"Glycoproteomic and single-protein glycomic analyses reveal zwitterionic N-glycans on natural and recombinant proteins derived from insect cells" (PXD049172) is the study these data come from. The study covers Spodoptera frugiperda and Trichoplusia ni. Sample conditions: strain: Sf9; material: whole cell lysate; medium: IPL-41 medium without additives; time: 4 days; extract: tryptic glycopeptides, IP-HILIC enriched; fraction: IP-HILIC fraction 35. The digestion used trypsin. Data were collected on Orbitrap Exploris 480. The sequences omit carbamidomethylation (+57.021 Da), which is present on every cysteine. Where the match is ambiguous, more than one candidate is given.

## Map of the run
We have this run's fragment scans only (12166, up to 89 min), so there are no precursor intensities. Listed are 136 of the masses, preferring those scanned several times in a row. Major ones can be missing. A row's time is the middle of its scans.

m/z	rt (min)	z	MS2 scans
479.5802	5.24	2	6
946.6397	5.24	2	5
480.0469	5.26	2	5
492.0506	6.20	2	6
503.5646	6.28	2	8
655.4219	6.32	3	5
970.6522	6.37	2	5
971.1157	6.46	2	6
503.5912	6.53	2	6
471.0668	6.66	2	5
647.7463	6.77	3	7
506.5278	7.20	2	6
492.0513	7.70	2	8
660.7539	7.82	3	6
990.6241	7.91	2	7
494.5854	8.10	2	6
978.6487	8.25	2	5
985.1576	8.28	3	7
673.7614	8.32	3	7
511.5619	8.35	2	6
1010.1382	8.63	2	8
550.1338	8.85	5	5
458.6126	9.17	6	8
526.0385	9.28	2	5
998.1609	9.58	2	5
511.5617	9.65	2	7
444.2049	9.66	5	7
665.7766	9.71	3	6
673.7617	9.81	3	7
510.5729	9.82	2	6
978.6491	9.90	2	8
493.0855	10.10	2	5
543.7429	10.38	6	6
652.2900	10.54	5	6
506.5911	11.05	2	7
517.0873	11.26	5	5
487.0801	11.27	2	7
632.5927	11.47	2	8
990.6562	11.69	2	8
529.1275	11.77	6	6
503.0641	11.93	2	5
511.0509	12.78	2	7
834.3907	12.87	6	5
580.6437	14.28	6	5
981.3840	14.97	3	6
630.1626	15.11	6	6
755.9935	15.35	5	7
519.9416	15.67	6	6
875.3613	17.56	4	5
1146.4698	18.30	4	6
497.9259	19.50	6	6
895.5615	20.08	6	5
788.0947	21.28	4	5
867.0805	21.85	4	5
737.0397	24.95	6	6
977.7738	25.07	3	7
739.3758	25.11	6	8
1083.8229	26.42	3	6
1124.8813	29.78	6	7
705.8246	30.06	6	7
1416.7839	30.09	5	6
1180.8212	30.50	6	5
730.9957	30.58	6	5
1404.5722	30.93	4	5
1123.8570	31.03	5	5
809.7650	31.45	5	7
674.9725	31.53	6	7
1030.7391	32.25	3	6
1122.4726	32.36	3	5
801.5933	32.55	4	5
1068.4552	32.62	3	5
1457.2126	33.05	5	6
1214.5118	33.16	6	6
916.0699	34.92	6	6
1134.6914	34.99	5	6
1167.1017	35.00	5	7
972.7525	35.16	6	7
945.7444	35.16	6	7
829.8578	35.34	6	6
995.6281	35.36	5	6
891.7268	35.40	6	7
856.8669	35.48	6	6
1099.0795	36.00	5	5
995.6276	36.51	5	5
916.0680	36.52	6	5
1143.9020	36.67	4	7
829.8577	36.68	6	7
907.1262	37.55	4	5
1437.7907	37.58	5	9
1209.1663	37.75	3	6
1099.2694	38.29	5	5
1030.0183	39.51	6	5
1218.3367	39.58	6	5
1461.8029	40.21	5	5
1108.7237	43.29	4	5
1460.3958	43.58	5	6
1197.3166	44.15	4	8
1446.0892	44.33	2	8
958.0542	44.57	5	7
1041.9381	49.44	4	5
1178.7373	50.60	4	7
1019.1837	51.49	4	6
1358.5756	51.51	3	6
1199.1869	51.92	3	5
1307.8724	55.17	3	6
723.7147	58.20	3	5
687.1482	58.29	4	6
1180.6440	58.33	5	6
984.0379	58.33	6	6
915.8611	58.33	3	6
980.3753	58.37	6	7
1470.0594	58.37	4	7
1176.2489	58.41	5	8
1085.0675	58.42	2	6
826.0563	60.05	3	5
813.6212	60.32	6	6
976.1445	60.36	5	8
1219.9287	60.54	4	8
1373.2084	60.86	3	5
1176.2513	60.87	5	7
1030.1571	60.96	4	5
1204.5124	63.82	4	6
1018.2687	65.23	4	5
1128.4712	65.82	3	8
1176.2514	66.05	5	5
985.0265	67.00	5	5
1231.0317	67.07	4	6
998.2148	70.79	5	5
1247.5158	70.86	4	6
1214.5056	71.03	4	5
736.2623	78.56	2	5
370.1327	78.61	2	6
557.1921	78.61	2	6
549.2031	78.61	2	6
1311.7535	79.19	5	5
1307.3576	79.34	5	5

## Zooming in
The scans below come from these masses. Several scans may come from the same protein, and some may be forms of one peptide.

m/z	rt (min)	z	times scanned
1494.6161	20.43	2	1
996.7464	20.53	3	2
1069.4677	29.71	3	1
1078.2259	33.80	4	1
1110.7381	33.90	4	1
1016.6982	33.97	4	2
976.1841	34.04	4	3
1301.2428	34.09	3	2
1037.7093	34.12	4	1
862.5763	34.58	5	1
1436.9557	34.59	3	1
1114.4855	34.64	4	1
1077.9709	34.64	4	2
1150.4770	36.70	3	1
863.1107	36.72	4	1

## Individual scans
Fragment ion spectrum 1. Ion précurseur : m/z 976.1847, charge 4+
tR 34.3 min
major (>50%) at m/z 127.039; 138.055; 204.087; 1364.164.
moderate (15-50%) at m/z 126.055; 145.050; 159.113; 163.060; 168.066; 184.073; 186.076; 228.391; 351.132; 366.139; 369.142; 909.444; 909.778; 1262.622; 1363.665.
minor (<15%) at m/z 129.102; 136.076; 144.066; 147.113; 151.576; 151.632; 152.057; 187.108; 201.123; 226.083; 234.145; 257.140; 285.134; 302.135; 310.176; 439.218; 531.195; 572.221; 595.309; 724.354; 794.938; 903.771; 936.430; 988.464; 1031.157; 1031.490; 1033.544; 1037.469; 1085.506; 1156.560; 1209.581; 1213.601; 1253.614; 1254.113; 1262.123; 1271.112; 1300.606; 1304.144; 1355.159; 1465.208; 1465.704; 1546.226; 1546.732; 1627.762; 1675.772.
Matched peaks: y1 +K at 147.113; y2 +Y at 310.176; y3 +E at 439.218; y5 +GV at 595.309; y6 +E at 724.354; y8 +TY at 988.464; b2 +SV at 187.108; b3 +D at 302.135; y1-18 at 129.102; y10-18 at 1156.560; b10-18 at 1033.544; a2 at 159.113; oxonium HexNAc fragment at 138.055; oxonium HexNAc fragment at 144.066; oxonium HexNAc-2H2O at 168.066; oxonium HexNAc-H2O at 186.076; oxonium HexNAc at 204.087; oxonium HexHexNAc at 366.139; Y1^3 at 909.444; Y3^3 at 1031.157; Y0^2 at 1262.123; Y1^2 at 1363.665; Y2^2 at 1465.208; Y3^2 at 1546.226; internal-VT at 201.123; Y immonium at 136.076; Y1^3 iso1 at 909.778; Y3^3 iso1 at 1031.490; Y0^2 iso1 at 1262.622; Y1^2 iso1 at 1364.164; Y2^2 iso1 at 1465.704; Y3^2 iso1 at 1546.732
Match: SVDITNGVKHPN[Glycan:HexNAc2Hex6]SSVTYEGVEYK (prob. 0.90)
Source protein: G-protein coupled receptor Mth2 isoform X1 (LOC118269177, A0A9R0EKE3)

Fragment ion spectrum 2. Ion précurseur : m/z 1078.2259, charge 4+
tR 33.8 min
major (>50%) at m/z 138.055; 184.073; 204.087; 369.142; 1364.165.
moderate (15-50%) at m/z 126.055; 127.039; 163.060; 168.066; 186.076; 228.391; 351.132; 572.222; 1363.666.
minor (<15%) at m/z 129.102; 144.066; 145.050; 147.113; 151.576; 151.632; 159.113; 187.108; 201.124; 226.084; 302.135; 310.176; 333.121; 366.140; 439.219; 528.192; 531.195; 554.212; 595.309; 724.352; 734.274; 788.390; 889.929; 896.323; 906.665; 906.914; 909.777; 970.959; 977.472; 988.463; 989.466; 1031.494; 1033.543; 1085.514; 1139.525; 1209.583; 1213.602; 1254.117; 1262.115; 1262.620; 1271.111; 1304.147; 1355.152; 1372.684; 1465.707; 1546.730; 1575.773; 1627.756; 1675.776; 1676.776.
Matched peaks: y1 +K at 147.113; y2 +Y at 310.176; y3 +E at 439.219; y5 +GV at 595.309; y6 +E at 724.352; y8 +TY at 988.463; b2 +SV at 187.108; b3 +D at 302.135; y1-18 at 129.102; b10-18 at 1033.543; a2 at 159.113; oxonium HexNAc fragment at 138.055; oxonium HexNAc fragment at 144.066; oxonium HexNAc-2H2O at 168.066; oxonium HexNAc-H2O at 186.076; oxonium HexNAc at 204.087; oxonium HexHexNAc at 366.140; oxonium Hex2HexNAc at 528.192; Y0^2 at 1262.115; Y1^2 at 1363.666; y8 iso1 at 989.466; Y0^2 iso1 at 1262.620; Y1^2 iso1 at 1364.165
Match: SVDITNGVKHPN[Glycan:HexNAc4Hex6]SSVTYEGVEYK at M+2 (prob. 0.90)
Source protein: G-protein coupled receptor Mth2 isoform X1 (LOC118269177, A0A9R0EKE3)

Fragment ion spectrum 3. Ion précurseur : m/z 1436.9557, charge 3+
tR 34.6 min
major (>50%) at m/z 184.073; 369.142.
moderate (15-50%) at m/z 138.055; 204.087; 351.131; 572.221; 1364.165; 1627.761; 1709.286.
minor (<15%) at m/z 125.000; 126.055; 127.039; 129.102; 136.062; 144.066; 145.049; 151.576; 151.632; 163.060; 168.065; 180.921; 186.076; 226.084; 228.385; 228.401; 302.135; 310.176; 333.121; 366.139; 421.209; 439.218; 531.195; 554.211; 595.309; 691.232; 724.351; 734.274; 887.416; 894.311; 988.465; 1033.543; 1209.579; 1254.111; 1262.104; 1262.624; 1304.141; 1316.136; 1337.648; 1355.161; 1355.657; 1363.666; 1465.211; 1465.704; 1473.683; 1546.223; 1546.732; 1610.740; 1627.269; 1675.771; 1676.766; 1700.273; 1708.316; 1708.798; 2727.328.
Matched peaks: y2 +YK at 310.176; y3 +E at 439.218; y5 +GV at 595.309; y6 +E at 724.351; y7 +Y at 887.416; y8 +T at 988.465; b3 +SVD at 302.135; y1-18 at 129.102; y3-18 at 421.209; b10-18 at 1033.543; oxonium HexNAc fragment at 138.055; oxonium HexNAc fragment at 144.066; oxonium HexNAc-2H2O at 168.065; oxonium HexNAc-H2O at 186.076; oxonium HexNAc at 204.087; oxonium HexHexNAc at 366.139; Y1^2 at 1363.666; Y2^2 at 1465.211; Y3^2 at 1546.223; Y1^2 iso1 at 1364.165; Y2^2 iso1 at 1465.704; Y3^2 iso1 at 1546.732
Match: SVDITNGVKHPN[Glycan:HexNAc4Hex6]SSVTYEGVEYK at M+1 (prob. 0.90)
Source protein: G-protein coupled receptor Mth2 isoform X1 (LOC118269177, A0A9R0EKE3)

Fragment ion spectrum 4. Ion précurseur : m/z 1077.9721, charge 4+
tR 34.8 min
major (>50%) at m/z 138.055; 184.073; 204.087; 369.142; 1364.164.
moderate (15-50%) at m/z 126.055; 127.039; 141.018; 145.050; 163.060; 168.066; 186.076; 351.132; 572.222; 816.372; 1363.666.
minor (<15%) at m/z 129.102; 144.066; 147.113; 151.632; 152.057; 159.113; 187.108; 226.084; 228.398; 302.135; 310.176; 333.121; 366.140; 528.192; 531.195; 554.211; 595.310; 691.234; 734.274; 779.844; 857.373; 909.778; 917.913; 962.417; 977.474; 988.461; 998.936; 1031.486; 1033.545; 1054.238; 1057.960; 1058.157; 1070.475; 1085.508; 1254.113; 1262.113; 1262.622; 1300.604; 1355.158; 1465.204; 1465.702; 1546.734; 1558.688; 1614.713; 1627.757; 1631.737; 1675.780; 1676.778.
Matched peaks: y1 +K at 147.113; y2 +Y at 310.176; y5 +GVE at 595.310; y8 +TYE at 988.461; b2 +SV at 187.108; b3 +D at 302.135; y1-18 at 129.102; b10-18 at 1033.545; a2 at 159.113; oxonium HexNAc fragment at 138.055; oxonium HexNAc fragment at 144.066; oxonium HexNAc-2H2O at 168.066; oxonium HexNAc-H2O at 186.076; oxonium HexNAc at 204.087; oxonium HexHexNAc at 366.140; oxonium Hex2HexNAc at 528.192; Y0^2 at 1262.113; Y1^2 at 1363.666; Y2^2 at 1465.204; Y0^2 iso1 at 1262.622; Y1^2 iso1 at 1364.164; Y2^2 iso1 at 1465.702
Match: SVDITNGVKHPN[Glycan:HexNAc4Hex6]SSVTYEGVEYK at M+1 (prob. 0.90)
Source protein: G-protein coupled receptor Mth2 isoform X1 (LOC118269177, A0A9R0EKE3)

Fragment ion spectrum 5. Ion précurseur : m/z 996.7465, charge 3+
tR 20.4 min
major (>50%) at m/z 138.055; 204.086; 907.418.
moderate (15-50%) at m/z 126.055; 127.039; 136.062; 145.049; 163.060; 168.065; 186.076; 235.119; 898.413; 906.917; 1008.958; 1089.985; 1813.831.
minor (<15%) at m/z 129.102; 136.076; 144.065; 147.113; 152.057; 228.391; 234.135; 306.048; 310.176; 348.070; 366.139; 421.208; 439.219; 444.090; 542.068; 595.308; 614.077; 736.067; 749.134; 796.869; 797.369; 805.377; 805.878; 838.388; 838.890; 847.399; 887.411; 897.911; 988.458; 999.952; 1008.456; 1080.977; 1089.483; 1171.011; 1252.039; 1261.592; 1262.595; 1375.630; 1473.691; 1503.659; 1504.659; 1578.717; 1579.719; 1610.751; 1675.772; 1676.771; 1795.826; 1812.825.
Matched peaks: y1 +K at 147.113; y2 +Y at 310.176; y3 +E at 439.219; y5 +GV at 595.308; y7 +YE at 887.411; y8 +T at 988.458; y11 +SSV at 1261.592; y12 +N at 1375.630; b2 +HP at 235.119; y1-18 at 129.102; y3-18 at 421.208; oxonium HexNAc fragment at 138.055; oxonium HexNAc fragment at 144.065; oxonium HexNAc-2H2O at 168.065; oxonium HexNAc-H2O at 186.076; oxonium HexNAc at 204.086; oxonium HexHexNAc at 366.139; Y0^2 at 805.377; Y1^2 at 906.917; Y2^2 at 1008.456; Y3^2 at 1089.483; Y1 at 1812.825; Y immonium at 136.076; y11 iso1 at 1262.595
Match: HPN[Glycan:HexNAc2Hex6]SSVTYEGVEYK (prob. 0.90)
Source protein: G-protein coupled receptor Mth2 isoform X1 (LOC118269177, A0A9R0EKE3)

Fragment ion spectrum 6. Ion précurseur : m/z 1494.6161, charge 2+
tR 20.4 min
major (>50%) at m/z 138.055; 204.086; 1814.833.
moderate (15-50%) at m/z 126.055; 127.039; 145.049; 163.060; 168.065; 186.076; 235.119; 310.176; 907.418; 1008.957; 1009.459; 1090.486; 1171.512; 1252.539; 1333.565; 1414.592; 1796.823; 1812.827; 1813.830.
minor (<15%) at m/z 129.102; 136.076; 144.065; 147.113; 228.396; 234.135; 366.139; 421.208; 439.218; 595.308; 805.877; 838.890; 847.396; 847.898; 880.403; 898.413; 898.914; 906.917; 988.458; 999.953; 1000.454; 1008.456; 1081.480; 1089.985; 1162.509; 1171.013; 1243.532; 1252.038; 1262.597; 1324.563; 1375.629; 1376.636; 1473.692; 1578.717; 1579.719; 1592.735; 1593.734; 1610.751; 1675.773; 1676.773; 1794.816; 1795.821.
Matched peaks: y1 +K at 147.113; y2 +Y at 310.176; y3 +E at 439.218; y5 +GV at 595.308; y8 +TYE at 988.458; y12 at 1375.629; b2 +HP at 235.119; y1-18 at 129.102; y3-18 at 421.208; oxonium HexNAc fragment at 138.055; oxonium HexNAc fragment at 144.065; oxonium HexNAc-2H2O at 168.065; oxonium HexNAc-H2O at 186.076; oxonium HexNAc at 204.086; oxonium HexHexNAc at 366.139; Y1^2 at 906.917; Y2^2 at 1008.456; Y1 at 1812.827; Y immonium at 136.076; y12 iso1 at 1376.636
Match: HPN[Glycan:HexNAc2Hex6]SSVTYEGVEYK (prob. 0.90)
Source protein: G-protein coupled receptor Mth2 isoform X1 (LOC118269177, A0A9R0EKE3)

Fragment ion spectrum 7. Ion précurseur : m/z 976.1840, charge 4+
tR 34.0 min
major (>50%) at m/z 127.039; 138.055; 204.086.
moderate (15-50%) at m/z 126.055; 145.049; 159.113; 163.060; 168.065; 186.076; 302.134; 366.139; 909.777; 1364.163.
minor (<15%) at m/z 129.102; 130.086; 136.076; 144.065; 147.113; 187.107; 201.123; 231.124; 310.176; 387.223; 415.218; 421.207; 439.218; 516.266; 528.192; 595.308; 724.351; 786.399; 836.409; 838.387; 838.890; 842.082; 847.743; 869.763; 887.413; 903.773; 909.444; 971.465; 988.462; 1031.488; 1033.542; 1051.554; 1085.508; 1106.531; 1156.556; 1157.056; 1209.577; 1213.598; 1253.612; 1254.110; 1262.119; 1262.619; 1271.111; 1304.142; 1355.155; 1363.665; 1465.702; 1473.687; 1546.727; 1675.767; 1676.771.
Matched peaks: y1 +K at 147.113; y2 +Y at 310.176; y3 +E at 439.218; y5 +GV at 595.308; y6 +E at 724.351; y7 +Y at 887.413; y8 +T at 988.462; b2 +SV at 187.107; b3 +D at 302.134; b4 +I at 415.218; b5 +T at 516.266; b8 +NGV at 786.399; b10 +KH at 1051.554; y1-18 at 129.102; y1-17 at 130.086; y3-18 at 421.207; y10-18 at 1156.556; b10-18 at 1033.542; a2 at 159.113; a4 at 387.223; oxonium HexNAc fragment at 138.055; oxonium HexNAc fragment at 144.065; oxonium HexNAc-2H2O at 168.065; oxonium HexNAc-H2O at 186.076; oxonium HexNAc at 204.086; oxonium HexHexNAc at 366.139; oxonium Hex2HexNAc at 528.192; Y1^3 at 909.444; Y0^2 at 1262.119; Y1^2 at 1363.665; internal-VT at 201.123; Y immonium at 136.076
Match: SVDITNGVKHPN[Glycan:HexNAc2Hex6]SSVTYEGVEYK (prob. 0.90)
Source protein: G-protein coupled receptor Mth2 isoform X1 (LOC118269177, A0A9R0EKE3)

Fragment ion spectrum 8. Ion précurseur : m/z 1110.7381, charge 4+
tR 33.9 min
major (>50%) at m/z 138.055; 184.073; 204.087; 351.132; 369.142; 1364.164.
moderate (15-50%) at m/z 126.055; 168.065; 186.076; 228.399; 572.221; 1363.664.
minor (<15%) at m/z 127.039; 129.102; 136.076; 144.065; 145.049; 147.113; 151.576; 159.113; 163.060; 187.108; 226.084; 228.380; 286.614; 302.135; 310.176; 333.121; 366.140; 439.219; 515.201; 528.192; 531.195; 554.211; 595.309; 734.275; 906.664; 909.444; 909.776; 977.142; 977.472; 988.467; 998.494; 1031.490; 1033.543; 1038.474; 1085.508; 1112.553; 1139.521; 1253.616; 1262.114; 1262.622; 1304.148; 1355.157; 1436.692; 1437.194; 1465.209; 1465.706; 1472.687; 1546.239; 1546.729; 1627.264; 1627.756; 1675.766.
Matched peaks: y1 +K at 147.113; y2 +Y at 310.176; y3 +E at 439.219; y5 +GV at 595.309; y8 +TYE at 988.467; y13 at 1472.687; b2 +SV at 187.108; b3 +D at 302.135; y1-18 at 129.102; b10-18 at 1033.543; a2 at 159.113; oxonium HexNAc fragment at 138.055; oxonium HexNAc fragment at 144.065; oxonium HexNAc-2H2O at 168.065; oxonium HexNAc-H2O at 186.076; oxonium HexNAc at 204.087; oxonium HexHexNAc at 366.140; oxonium Hex2HexNAc at 528.192; Y1^3 at 909.444; Y2^3 at 977.142; Y0^2 at 1262.114; Y1^2 at 1363.664; Y2^2 at 1465.209; Y3^2 at 1546.239; Y4^2 at 1627.264; Y immonium at 136.076; Y1^3 iso1 at 909.776; Y2^3 iso1 at 977.472; Y0^2 iso1 at 1262.622; Y1^2 iso1 at 1364.164; Y3^2 iso1 at 1546.729; Y4^2 iso1 at 1627.756
Match: SVDITNGVKHPNSSVTYEGVEYK carrying about 1915 Da of N-glycan of unsettled composition, taking the precursor as the M+2 isotope peak (prob. 0.90)
Source protein: G-protein coupled receptor Mth2 isoform X1 (LOC118269177, A0A9R0EKE3)

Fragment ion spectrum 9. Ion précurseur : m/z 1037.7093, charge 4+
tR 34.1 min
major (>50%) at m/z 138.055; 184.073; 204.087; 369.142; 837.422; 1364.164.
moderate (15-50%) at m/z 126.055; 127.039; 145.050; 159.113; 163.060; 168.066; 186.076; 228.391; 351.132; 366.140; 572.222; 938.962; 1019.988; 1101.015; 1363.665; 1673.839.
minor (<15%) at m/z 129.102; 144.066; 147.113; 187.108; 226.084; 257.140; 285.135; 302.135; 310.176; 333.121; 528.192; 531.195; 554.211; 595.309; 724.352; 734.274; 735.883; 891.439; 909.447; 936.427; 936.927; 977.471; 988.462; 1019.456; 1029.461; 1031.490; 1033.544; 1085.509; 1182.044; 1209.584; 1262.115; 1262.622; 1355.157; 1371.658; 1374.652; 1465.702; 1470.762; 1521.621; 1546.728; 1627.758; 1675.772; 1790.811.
Matched peaks: y1 +K at 147.113; y2 +Y at 310.176; y5 +GVE at 595.309; y6 +E at 724.352; y8 +TY at 988.462; b2 +SV at 187.108; b3 +D at 302.135; y1-18 at 129.102; y17-17^2 at 938.962; b10-18 at 1033.544; b17-18^2 at 891.439; a2 at 159.113; oxonium HexNAc fragment at 138.055; oxonium HexNAc fragment at 144.066; oxonium HexNAc-2H2O at 168.066; oxonium HexNAc-H2O at 186.076; oxonium HexNAc at 204.087; oxonium HexHexNAc at 366.140; oxonium Hex2HexNAc at 528.192; Y1^3 at 909.447; Y0^2 at 1262.115; Y1^2 at 1363.665; Y0^2 iso1 at 1262.622; Y1^2 iso1 at 1364.164
Match: SVDITNGVKHPN[Glycan:HexNAc4Hex5]SSVTYEGVEYK at M+2 (prob. 0.90)
Source protein: G-protein coupled receptor Mth2 isoform X1 (LOC118269177, A0A9R0EKE3)

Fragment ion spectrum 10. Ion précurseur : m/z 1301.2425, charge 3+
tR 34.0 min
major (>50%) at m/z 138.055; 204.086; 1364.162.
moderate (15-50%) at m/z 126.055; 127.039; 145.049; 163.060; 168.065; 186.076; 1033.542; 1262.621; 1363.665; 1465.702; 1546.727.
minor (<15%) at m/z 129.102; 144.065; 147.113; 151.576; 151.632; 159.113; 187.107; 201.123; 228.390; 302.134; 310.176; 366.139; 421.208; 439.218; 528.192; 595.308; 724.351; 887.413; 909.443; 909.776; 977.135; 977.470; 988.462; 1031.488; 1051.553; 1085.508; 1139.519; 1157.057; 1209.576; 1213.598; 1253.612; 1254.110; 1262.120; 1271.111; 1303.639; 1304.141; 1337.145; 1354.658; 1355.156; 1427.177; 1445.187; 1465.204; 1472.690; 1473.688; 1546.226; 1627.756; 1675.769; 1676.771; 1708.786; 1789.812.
Matched peaks: y1 +K at 147.113; y2 +Y at 310.176; y3 +E at 439.218; y5 +GV at 595.308; y6 +E at 724.351; y7 +Y at 887.413; y8 +T at 988.462; y13 at 1472.690; b2 +SV at 187.107; b3 +D at 302.134; b10 at 1051.553; y1-18 at 129.102; y3-18 at 421.208; b10-18 at 1033.542; a2 at 159.113; oxonium HexNAc fragment at 138.055; oxonium HexNAc fragment at 144.065; oxonium HexNAc-2H2O at 168.065; oxonium HexNAc-H2O at 186.076; oxonium HexNAc at 204.086; oxonium HexHexNAc at 366.139; oxonium Hex2HexNAc at 528.192; Y1^3 at 909.443; Y2^3 at 977.135; Y0^2 at 1262.120; Y1^2 at 1363.665; Y2^2 at 1465.204; Y3^2 at 1546.226; internal-VT at 201.123; Y1^3 iso1 at 909.776; Y0^2 iso1 at 1262.621; Y1^2 iso1 at 1364.162; y13 iso1 at 1473.688
Match: SVDITNGVKHPN[Glycan:HexNAc2Hex6]SSVTYEGVEYK (prob. 0.90)
Source protein: G-protein coupled receptor Mth2 isoform X1 (LOC118269177, A0A9R0EKE3)

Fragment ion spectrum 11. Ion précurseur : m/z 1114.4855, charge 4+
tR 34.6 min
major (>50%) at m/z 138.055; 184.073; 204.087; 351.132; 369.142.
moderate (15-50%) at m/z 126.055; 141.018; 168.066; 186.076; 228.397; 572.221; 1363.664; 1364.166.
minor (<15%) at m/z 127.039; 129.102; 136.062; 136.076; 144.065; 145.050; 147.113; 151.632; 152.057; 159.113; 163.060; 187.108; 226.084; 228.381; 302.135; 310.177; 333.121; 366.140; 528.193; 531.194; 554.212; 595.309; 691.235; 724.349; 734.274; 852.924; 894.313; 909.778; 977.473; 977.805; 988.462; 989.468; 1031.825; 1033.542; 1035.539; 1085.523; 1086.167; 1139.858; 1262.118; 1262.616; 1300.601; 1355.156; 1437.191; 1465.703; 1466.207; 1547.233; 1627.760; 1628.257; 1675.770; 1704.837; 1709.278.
Matched peaks: y1 +K at 147.113; y2 +Y at 310.177; y5 +GVE at 595.309; y6 +E at 724.349; y8 +TY at 988.462; b2 +SV at 187.108; b3 +D at 302.135; y1-18 at 129.102; b10-18 at 1033.542; a2 at 159.113; oxonium HexNAc fragment at 138.055; oxonium HexNAc fragment at 144.065; oxonium HexNAc-2H2O at 168.066; oxonium HexNAc-H2O at 186.076; oxonium HexNAc at 204.087; oxonium HexHexNAc at 366.140; oxonium Hex2HexNAc at 528.193; Y0^2 at 1262.118; Y1^2 at 1363.664; Y immonium at 136.076; y8 iso1 at 989.468; Y0^2 iso1 at 1262.616; Y1^2 iso1 at 1364.166
Match: SVDITNGVKHPNSSVTYEGVEYK with an N-glycan of about 1931 Da, composition not settled, taking the precursor as the M+1 isotope peak (prob. 0.90)
Source protein: G-protein coupled receptor Mth2 isoform X1 (LOC118269177, A0A9R0EKE3)

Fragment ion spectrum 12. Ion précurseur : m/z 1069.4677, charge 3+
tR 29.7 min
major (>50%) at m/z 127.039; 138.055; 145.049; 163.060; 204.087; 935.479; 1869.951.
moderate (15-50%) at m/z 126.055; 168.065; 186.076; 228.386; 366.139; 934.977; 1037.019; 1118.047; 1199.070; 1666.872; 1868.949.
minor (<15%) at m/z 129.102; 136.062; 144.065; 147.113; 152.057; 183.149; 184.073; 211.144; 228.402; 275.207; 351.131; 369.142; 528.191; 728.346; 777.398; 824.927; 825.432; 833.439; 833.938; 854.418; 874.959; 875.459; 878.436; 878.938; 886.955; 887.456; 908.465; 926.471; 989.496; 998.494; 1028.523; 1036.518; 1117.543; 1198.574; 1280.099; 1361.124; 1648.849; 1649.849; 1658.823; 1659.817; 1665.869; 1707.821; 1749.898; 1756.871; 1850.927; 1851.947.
Matched peaks: y1 +K at 147.113; y2 +K at 275.207; b2 +IP at 211.144; b7 at 728.346; y1-18 at 129.102; a2 at 183.149; oxonium HexNAc fragment at 138.055; oxonium HexNAc fragment at 144.065; oxonium HexNAc-2H2O at 168.065; oxonium HexNAc-H2O at 186.076; oxonium HexNAc at 204.087; oxonium HexHexNAc at 366.139; oxonium Hex2HexNAc at 528.191; Y0^2 at 833.439; Y1^2 at 934.977; Y2^2 at 1036.518; Y3^2 at 1117.543; Y4^2 at 1198.574; Y0 at 1665.869; Y1 at 1868.949; Y0^2 iso1 at 833.938; Y1^2 iso1 at 935.479; Y2^2 iso1 at 1037.019; Y3^2 iso1 at 1118.047; Y0 iso1 at 1666.872; Y1 iso1 at 1869.951
Match: IPSTEAELN[Glycan:HexNAc2Hex7]STTFKK (prob. 0.90)
Source protein: Uncharacterized protein LOC118275500 (LOC118275500, A0A9R0DDN7)

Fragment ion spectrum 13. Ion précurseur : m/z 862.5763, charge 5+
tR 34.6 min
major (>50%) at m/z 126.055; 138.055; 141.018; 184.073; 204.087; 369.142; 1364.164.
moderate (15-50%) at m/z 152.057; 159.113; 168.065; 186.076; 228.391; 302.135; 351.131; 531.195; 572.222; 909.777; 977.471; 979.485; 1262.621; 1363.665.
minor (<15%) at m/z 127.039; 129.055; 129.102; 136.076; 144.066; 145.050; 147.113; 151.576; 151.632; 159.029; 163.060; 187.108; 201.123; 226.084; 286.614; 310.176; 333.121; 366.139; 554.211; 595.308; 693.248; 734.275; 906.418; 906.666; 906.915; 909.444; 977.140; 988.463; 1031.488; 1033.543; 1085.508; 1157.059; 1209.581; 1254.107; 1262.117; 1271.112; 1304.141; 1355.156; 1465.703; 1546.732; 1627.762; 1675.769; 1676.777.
Matched peaks: y1 +K at 147.113; y2 +Y at 310.176; y5 +GVE at 595.308; y8 +TYE at 988.463; b2 +SV at 187.108; b3 +D at 302.135; y1-18 at 129.102; b10-18 at 1033.543; a2 at 159.113; oxonium HexNAc fragment at 138.055; oxonium HexNAc fragment at 144.066; oxonium HexNAc-2H2O at 168.065; oxonium HexNAc-H2O at 186.076; oxonium HexNAc at 204.087; oxonium HexHexNAc at 366.139; Y1^3 at 909.444; Y2^3 at 977.140; Y0^2 at 1262.117; Y1^2 at 1363.665; Y immonium at 136.076; Y1^3 iso1 at 909.777; Y2^3 iso1 at 977.471; Y0^2 iso1 at 1262.621; Y1^2 iso1 at 1364.164
Match: SVDITNGVKHPN[Glycan:HexNAc4Hex6]SSVTYEGVEYK at M+1 (prob. 0.90)
Source protein: G-protein coupled receptor Mth2 isoform X1 (LOC118269177, A0A9R0EKE3)

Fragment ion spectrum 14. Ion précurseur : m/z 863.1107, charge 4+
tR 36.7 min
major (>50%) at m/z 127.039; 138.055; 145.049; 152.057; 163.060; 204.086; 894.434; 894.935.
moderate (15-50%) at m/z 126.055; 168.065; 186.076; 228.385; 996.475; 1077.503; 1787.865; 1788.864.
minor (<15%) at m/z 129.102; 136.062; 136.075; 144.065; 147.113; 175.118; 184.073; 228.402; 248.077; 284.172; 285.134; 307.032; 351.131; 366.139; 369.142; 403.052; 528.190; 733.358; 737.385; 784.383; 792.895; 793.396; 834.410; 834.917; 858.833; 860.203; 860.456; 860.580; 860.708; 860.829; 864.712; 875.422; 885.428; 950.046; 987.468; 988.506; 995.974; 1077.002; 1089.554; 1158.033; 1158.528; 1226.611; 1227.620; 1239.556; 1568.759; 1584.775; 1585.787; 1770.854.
Matched peaks: y1 +K at 147.113; y2 +H at 284.172; y7 at 875.422; y8 +I at 988.506; y9 +T at 1089.554; y10 +H at 1226.611; y1-18 at 129.102; oxonium HexNAc fragment at 138.055; oxonium HexNAc fragment at 144.065; oxonium HexNAc-2H2O at 168.065; oxonium HexNAc-H2O at 186.076; oxonium HexNAc at 204.086; oxonium HexHexNAc at 366.139; oxonium Hex2HexNAc at 528.190; Y0^2 at 792.895; Y1^2 at 894.434; Y2^2 at 995.974; Y3^2 at 1077.002; Y4^2 at 1158.033; Y0 at 1584.775; Y1 at 1787.865; Y0^2 iso1 at 793.396; Y1^2 iso1 at 894.935; Y3^2 iso1 at 1077.503; y10 iso1 at 1227.620; Y0 iso1 at 1585.787; Y1 iso1 at 1788.864
Match: MLN[Glycan:HexNAc2Hex9]HTISEDLFHK (prob. 0.90)
Source protein: SFRICE_016716 (SFRICE_016716, A0A2H1W3N1)

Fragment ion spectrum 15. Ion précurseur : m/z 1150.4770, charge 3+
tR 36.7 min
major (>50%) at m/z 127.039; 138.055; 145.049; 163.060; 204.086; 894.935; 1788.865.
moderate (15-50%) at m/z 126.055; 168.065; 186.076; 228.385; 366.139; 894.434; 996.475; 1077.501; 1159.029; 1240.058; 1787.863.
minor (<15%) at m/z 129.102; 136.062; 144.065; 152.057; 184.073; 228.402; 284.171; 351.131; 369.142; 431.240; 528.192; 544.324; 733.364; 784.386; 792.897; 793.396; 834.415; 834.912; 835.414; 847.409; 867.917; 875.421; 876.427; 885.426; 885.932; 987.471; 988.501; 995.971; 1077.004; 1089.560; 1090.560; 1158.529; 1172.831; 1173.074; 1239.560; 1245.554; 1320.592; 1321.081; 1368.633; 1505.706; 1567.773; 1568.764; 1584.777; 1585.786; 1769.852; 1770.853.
Matched peaks: y2 +HK at 284.171; y3 +F at 431.240; y4 +L at 544.324; y7 +SED at 875.421; y8 +I at 988.501; y9 +T at 1089.560; y1-18 at 129.102; oxonium HexNAc fragment at 138.055; oxonium HexNAc fragment at 144.065; oxonium HexNAc-2H2O at 168.065; oxonium HexNAc-H2O at 186.076; oxonium HexNAc at 204.086; oxonium HexHexNAc at 366.139; oxonium Hex2HexNAc at 528.192; Y0^2 at 792.897; Y1^2 at 894.434; Y2^2 at 995.971; Y3^2 at 1077.004; Y0 at 1584.777; Y1 at 1787.863; y7 iso1 at 876.427; Y1^2 iso1 at 894.935; Y2^2 iso1 at 996.475; Y0 iso1 at 1585.786
Match: MLN[Glycan:HexNAc2Hex9]HTISEDLFHK (prob. 0.90)
Source protein: SFRICE_016716 (SFRICE_016716, A0A2H1W3N1)

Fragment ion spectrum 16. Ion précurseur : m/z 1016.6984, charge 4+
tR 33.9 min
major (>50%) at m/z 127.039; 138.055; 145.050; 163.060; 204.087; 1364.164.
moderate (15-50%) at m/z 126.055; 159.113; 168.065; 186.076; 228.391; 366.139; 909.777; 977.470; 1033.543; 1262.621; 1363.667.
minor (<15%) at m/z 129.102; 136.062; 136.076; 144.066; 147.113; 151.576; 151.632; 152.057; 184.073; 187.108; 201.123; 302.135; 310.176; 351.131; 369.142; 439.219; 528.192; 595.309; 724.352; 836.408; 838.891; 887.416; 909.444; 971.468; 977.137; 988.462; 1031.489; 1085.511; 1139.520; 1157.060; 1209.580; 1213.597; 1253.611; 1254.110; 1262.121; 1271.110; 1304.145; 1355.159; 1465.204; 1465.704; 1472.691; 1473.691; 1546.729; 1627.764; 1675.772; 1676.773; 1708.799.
Matched peaks: y1 +K at 147.113; y2 +Y at 310.176; y3 +E at 439.219; y5 +GV at 595.309; y6 +E at 724.352; y7 +Y at 887.416; y8 +T at 988.462; y13 at 1472.691; b2 +SV at 187.108; b3 +D at 302.135; y1-18 at 129.102; b10-18 at 1033.543; a2 at 159.113; oxonium HexNAc fragment at 138.055; oxonium HexNAc fragment at 144.066; oxonium HexNAc-2H2O at 168.065; oxonium HexNAc-H2O at 186.076; oxonium HexNAc at 204.087; oxonium HexHexNAc at 366.139; oxonium Hex2HexNAc at 528.192; Y1^3 at 909.444; Y2^3 at 977.137; Y0^2 at 1262.121; Y1^2 at 1363.667; Y2^2 at 1465.204; internal-VT at 201.123; Y immonium at 136.076; Y2^2 iso1 at 1465.704; y13 iso1 at 1473.691
Match: SVDITNGVKHPN[Glycan:HexNAc2Hex7]SSVTYEGVEYK (prob. 0.90)
Source protein: G-protein coupled receptor Mth2 isoform X1 (LOC118269177, A0A9R0EKE3)

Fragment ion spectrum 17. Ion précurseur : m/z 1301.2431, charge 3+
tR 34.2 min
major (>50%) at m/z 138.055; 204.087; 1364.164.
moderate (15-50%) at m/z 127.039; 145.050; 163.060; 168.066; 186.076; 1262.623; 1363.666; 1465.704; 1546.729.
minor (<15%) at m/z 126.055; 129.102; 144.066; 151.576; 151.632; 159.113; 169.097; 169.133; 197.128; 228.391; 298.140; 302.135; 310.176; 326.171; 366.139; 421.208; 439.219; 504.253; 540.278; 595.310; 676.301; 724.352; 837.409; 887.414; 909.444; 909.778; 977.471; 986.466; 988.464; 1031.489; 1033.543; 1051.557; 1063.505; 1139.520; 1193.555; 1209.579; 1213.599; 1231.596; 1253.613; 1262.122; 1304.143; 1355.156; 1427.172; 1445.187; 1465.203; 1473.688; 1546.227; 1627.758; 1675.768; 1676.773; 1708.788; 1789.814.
Matched peaks: y2 +YK at 310.176; y3 +E at 439.219; y5 +GV at 595.310; y6 +E at 724.352; y7 +Y at 887.414; y8 +T at 988.464; b3 +SVD at 302.135; b10 at 1051.557; y1-18 at 129.102; y3-18 at 421.208; b2-18 at 169.097; b10-18 at 1033.543; a2 at 159.113; oxonium HexNAc fragment at 138.055; oxonium HexNAc fragment at 144.066; oxonium HexNAc-2H2O at 168.066; oxonium HexNAc-H2O at 186.076; oxonium HexNAc at 204.087; oxonium HexHexNAc at 366.139; Y1^3 at 909.444; Y0^2 at 1262.122; Y1^2 at 1363.666; Y2^2 at 1465.203; Y3^2 at 1546.227; Y1^3 iso1 at 909.778; Y0^2 iso1 at 1262.623; Y1^2 iso1 at 1364.164; Y3^2 iso1 at 1546.729
Match: SVDITNGVKHPN[Glycan:HexNAc2Hex6]SSVTYEGVEYK (prob. 0.90)
Source protein: G-protein coupled receptor Mth2 isoform X1 (LOC118269177, A0A9R0EKE3)

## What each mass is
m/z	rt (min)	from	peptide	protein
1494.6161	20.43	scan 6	HPN[Glycan:HexNAc2Hex6]SSVTYEGVEYK	G-protein coupled receptor Mth2 isoform X1 (A0A9R0EKE3)
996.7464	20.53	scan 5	HPN[Glycan:HexNAc2Hex6]SSVTYEGVEYK	G-protein coupled receptor Mth2 isoform X1 (A0A9R0EKE3)
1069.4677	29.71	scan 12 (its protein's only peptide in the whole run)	IPSTEAELN[Glycan:HexNAc2Hex7]STTFKK	Uncharacterized protein LOC118275500 (A0A9R0DDN7) (rests on one peptide)
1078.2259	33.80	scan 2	SVDITNGVKHPN[Glycan:HexNAc4Hex6]SSVTYEGVEYK at M+2	G-protein coupled receptor Mth2 isoform X1 (A0A9R0EKE3)
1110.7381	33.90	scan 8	SVDITNGVKHPNSSVTYEGVEYK plus an N-glycan near 1915 Da; its composition is open, taking the precursor as the M+2 isotope peak	G-protein coupled receptor Mth2 isoform X1 (A0A9R0EKE3)
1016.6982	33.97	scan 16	SVDITNGVKHPN[Glycan:HexNAc2Hex7]SSVTYEGVEYK	G-protein coupled receptor Mth2 isoform X1 (A0A9R0EKE3)
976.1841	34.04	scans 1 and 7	SVDITNGVKHPN[Glycan:HexNAc2Hex6]SSVTYEGVEYK	G-protein coupled receptor Mth2 isoform X1 (A0A9R0EKE3)
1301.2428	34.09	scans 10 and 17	SVDITNGVKHPN[Glycan:HexNAc2Hex6]SSVTYEGVEYK	G-protein coupled receptor Mth2 isoform X1 (A0A9R0EKE3)
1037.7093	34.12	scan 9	SVDITNGVKHPN[Glycan:HexNAc4Hex5]SSVTYEGVEYK at M+2	G-protein coupled receptor Mth2 isoform X1 (A0A9R0EKE3)
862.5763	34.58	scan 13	SVDITNGVKHPN[Glycan:HexNAc4Hex6]SSVTYEGVEYK at M+1	G-protein coupled receptor Mth2 isoform X1 (A0A9R0EKE3)
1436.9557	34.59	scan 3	SVDITNGVKHPN[Glycan:HexNAc4Hex6]SSVTYEGVEYK at M+1	G-protein coupled receptor Mth2 isoform X1 (A0A9R0EKE3)
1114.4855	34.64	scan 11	SVDITNGVKHPNSSVTYEGVEYK with an N-glycan of about 1931 Da, composition not settled, taking the precursor as the M+1 isotope peak	G-protein coupled receptor Mth2 isoform X1 (A0A9R0EKE3)
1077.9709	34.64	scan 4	SVDITNGVKHPN[Glycan:HexNAc4Hex6]SSVTYEGVEYK at M+1	G-protein coupled receptor Mth2 isoform X1 (A0A9R0EKE3)
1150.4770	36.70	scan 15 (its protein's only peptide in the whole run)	MLN[Glycan:HexNAc2Hex9]HTISEDLFHK	SFRICE_016716 (A0A2H1W3N1) (rests on one peptide)
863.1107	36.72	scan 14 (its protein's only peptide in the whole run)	MLN[Glycan:HexNAc2Hex9]HTISEDLFHK	SFRICE_016716 (A0A2H1W3N1) (rests on one peptide)

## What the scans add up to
- Scans 1, 2, 3, 4, 5, 6, 7, 8, 9, 10, 11, 13, 16 and 17: 2 peptides of G-protein coupled receptor Mth2 isoform X1 (LOC118269177, A0A9R0EKE3). These scans cover residues 27-49 of its 559 residues.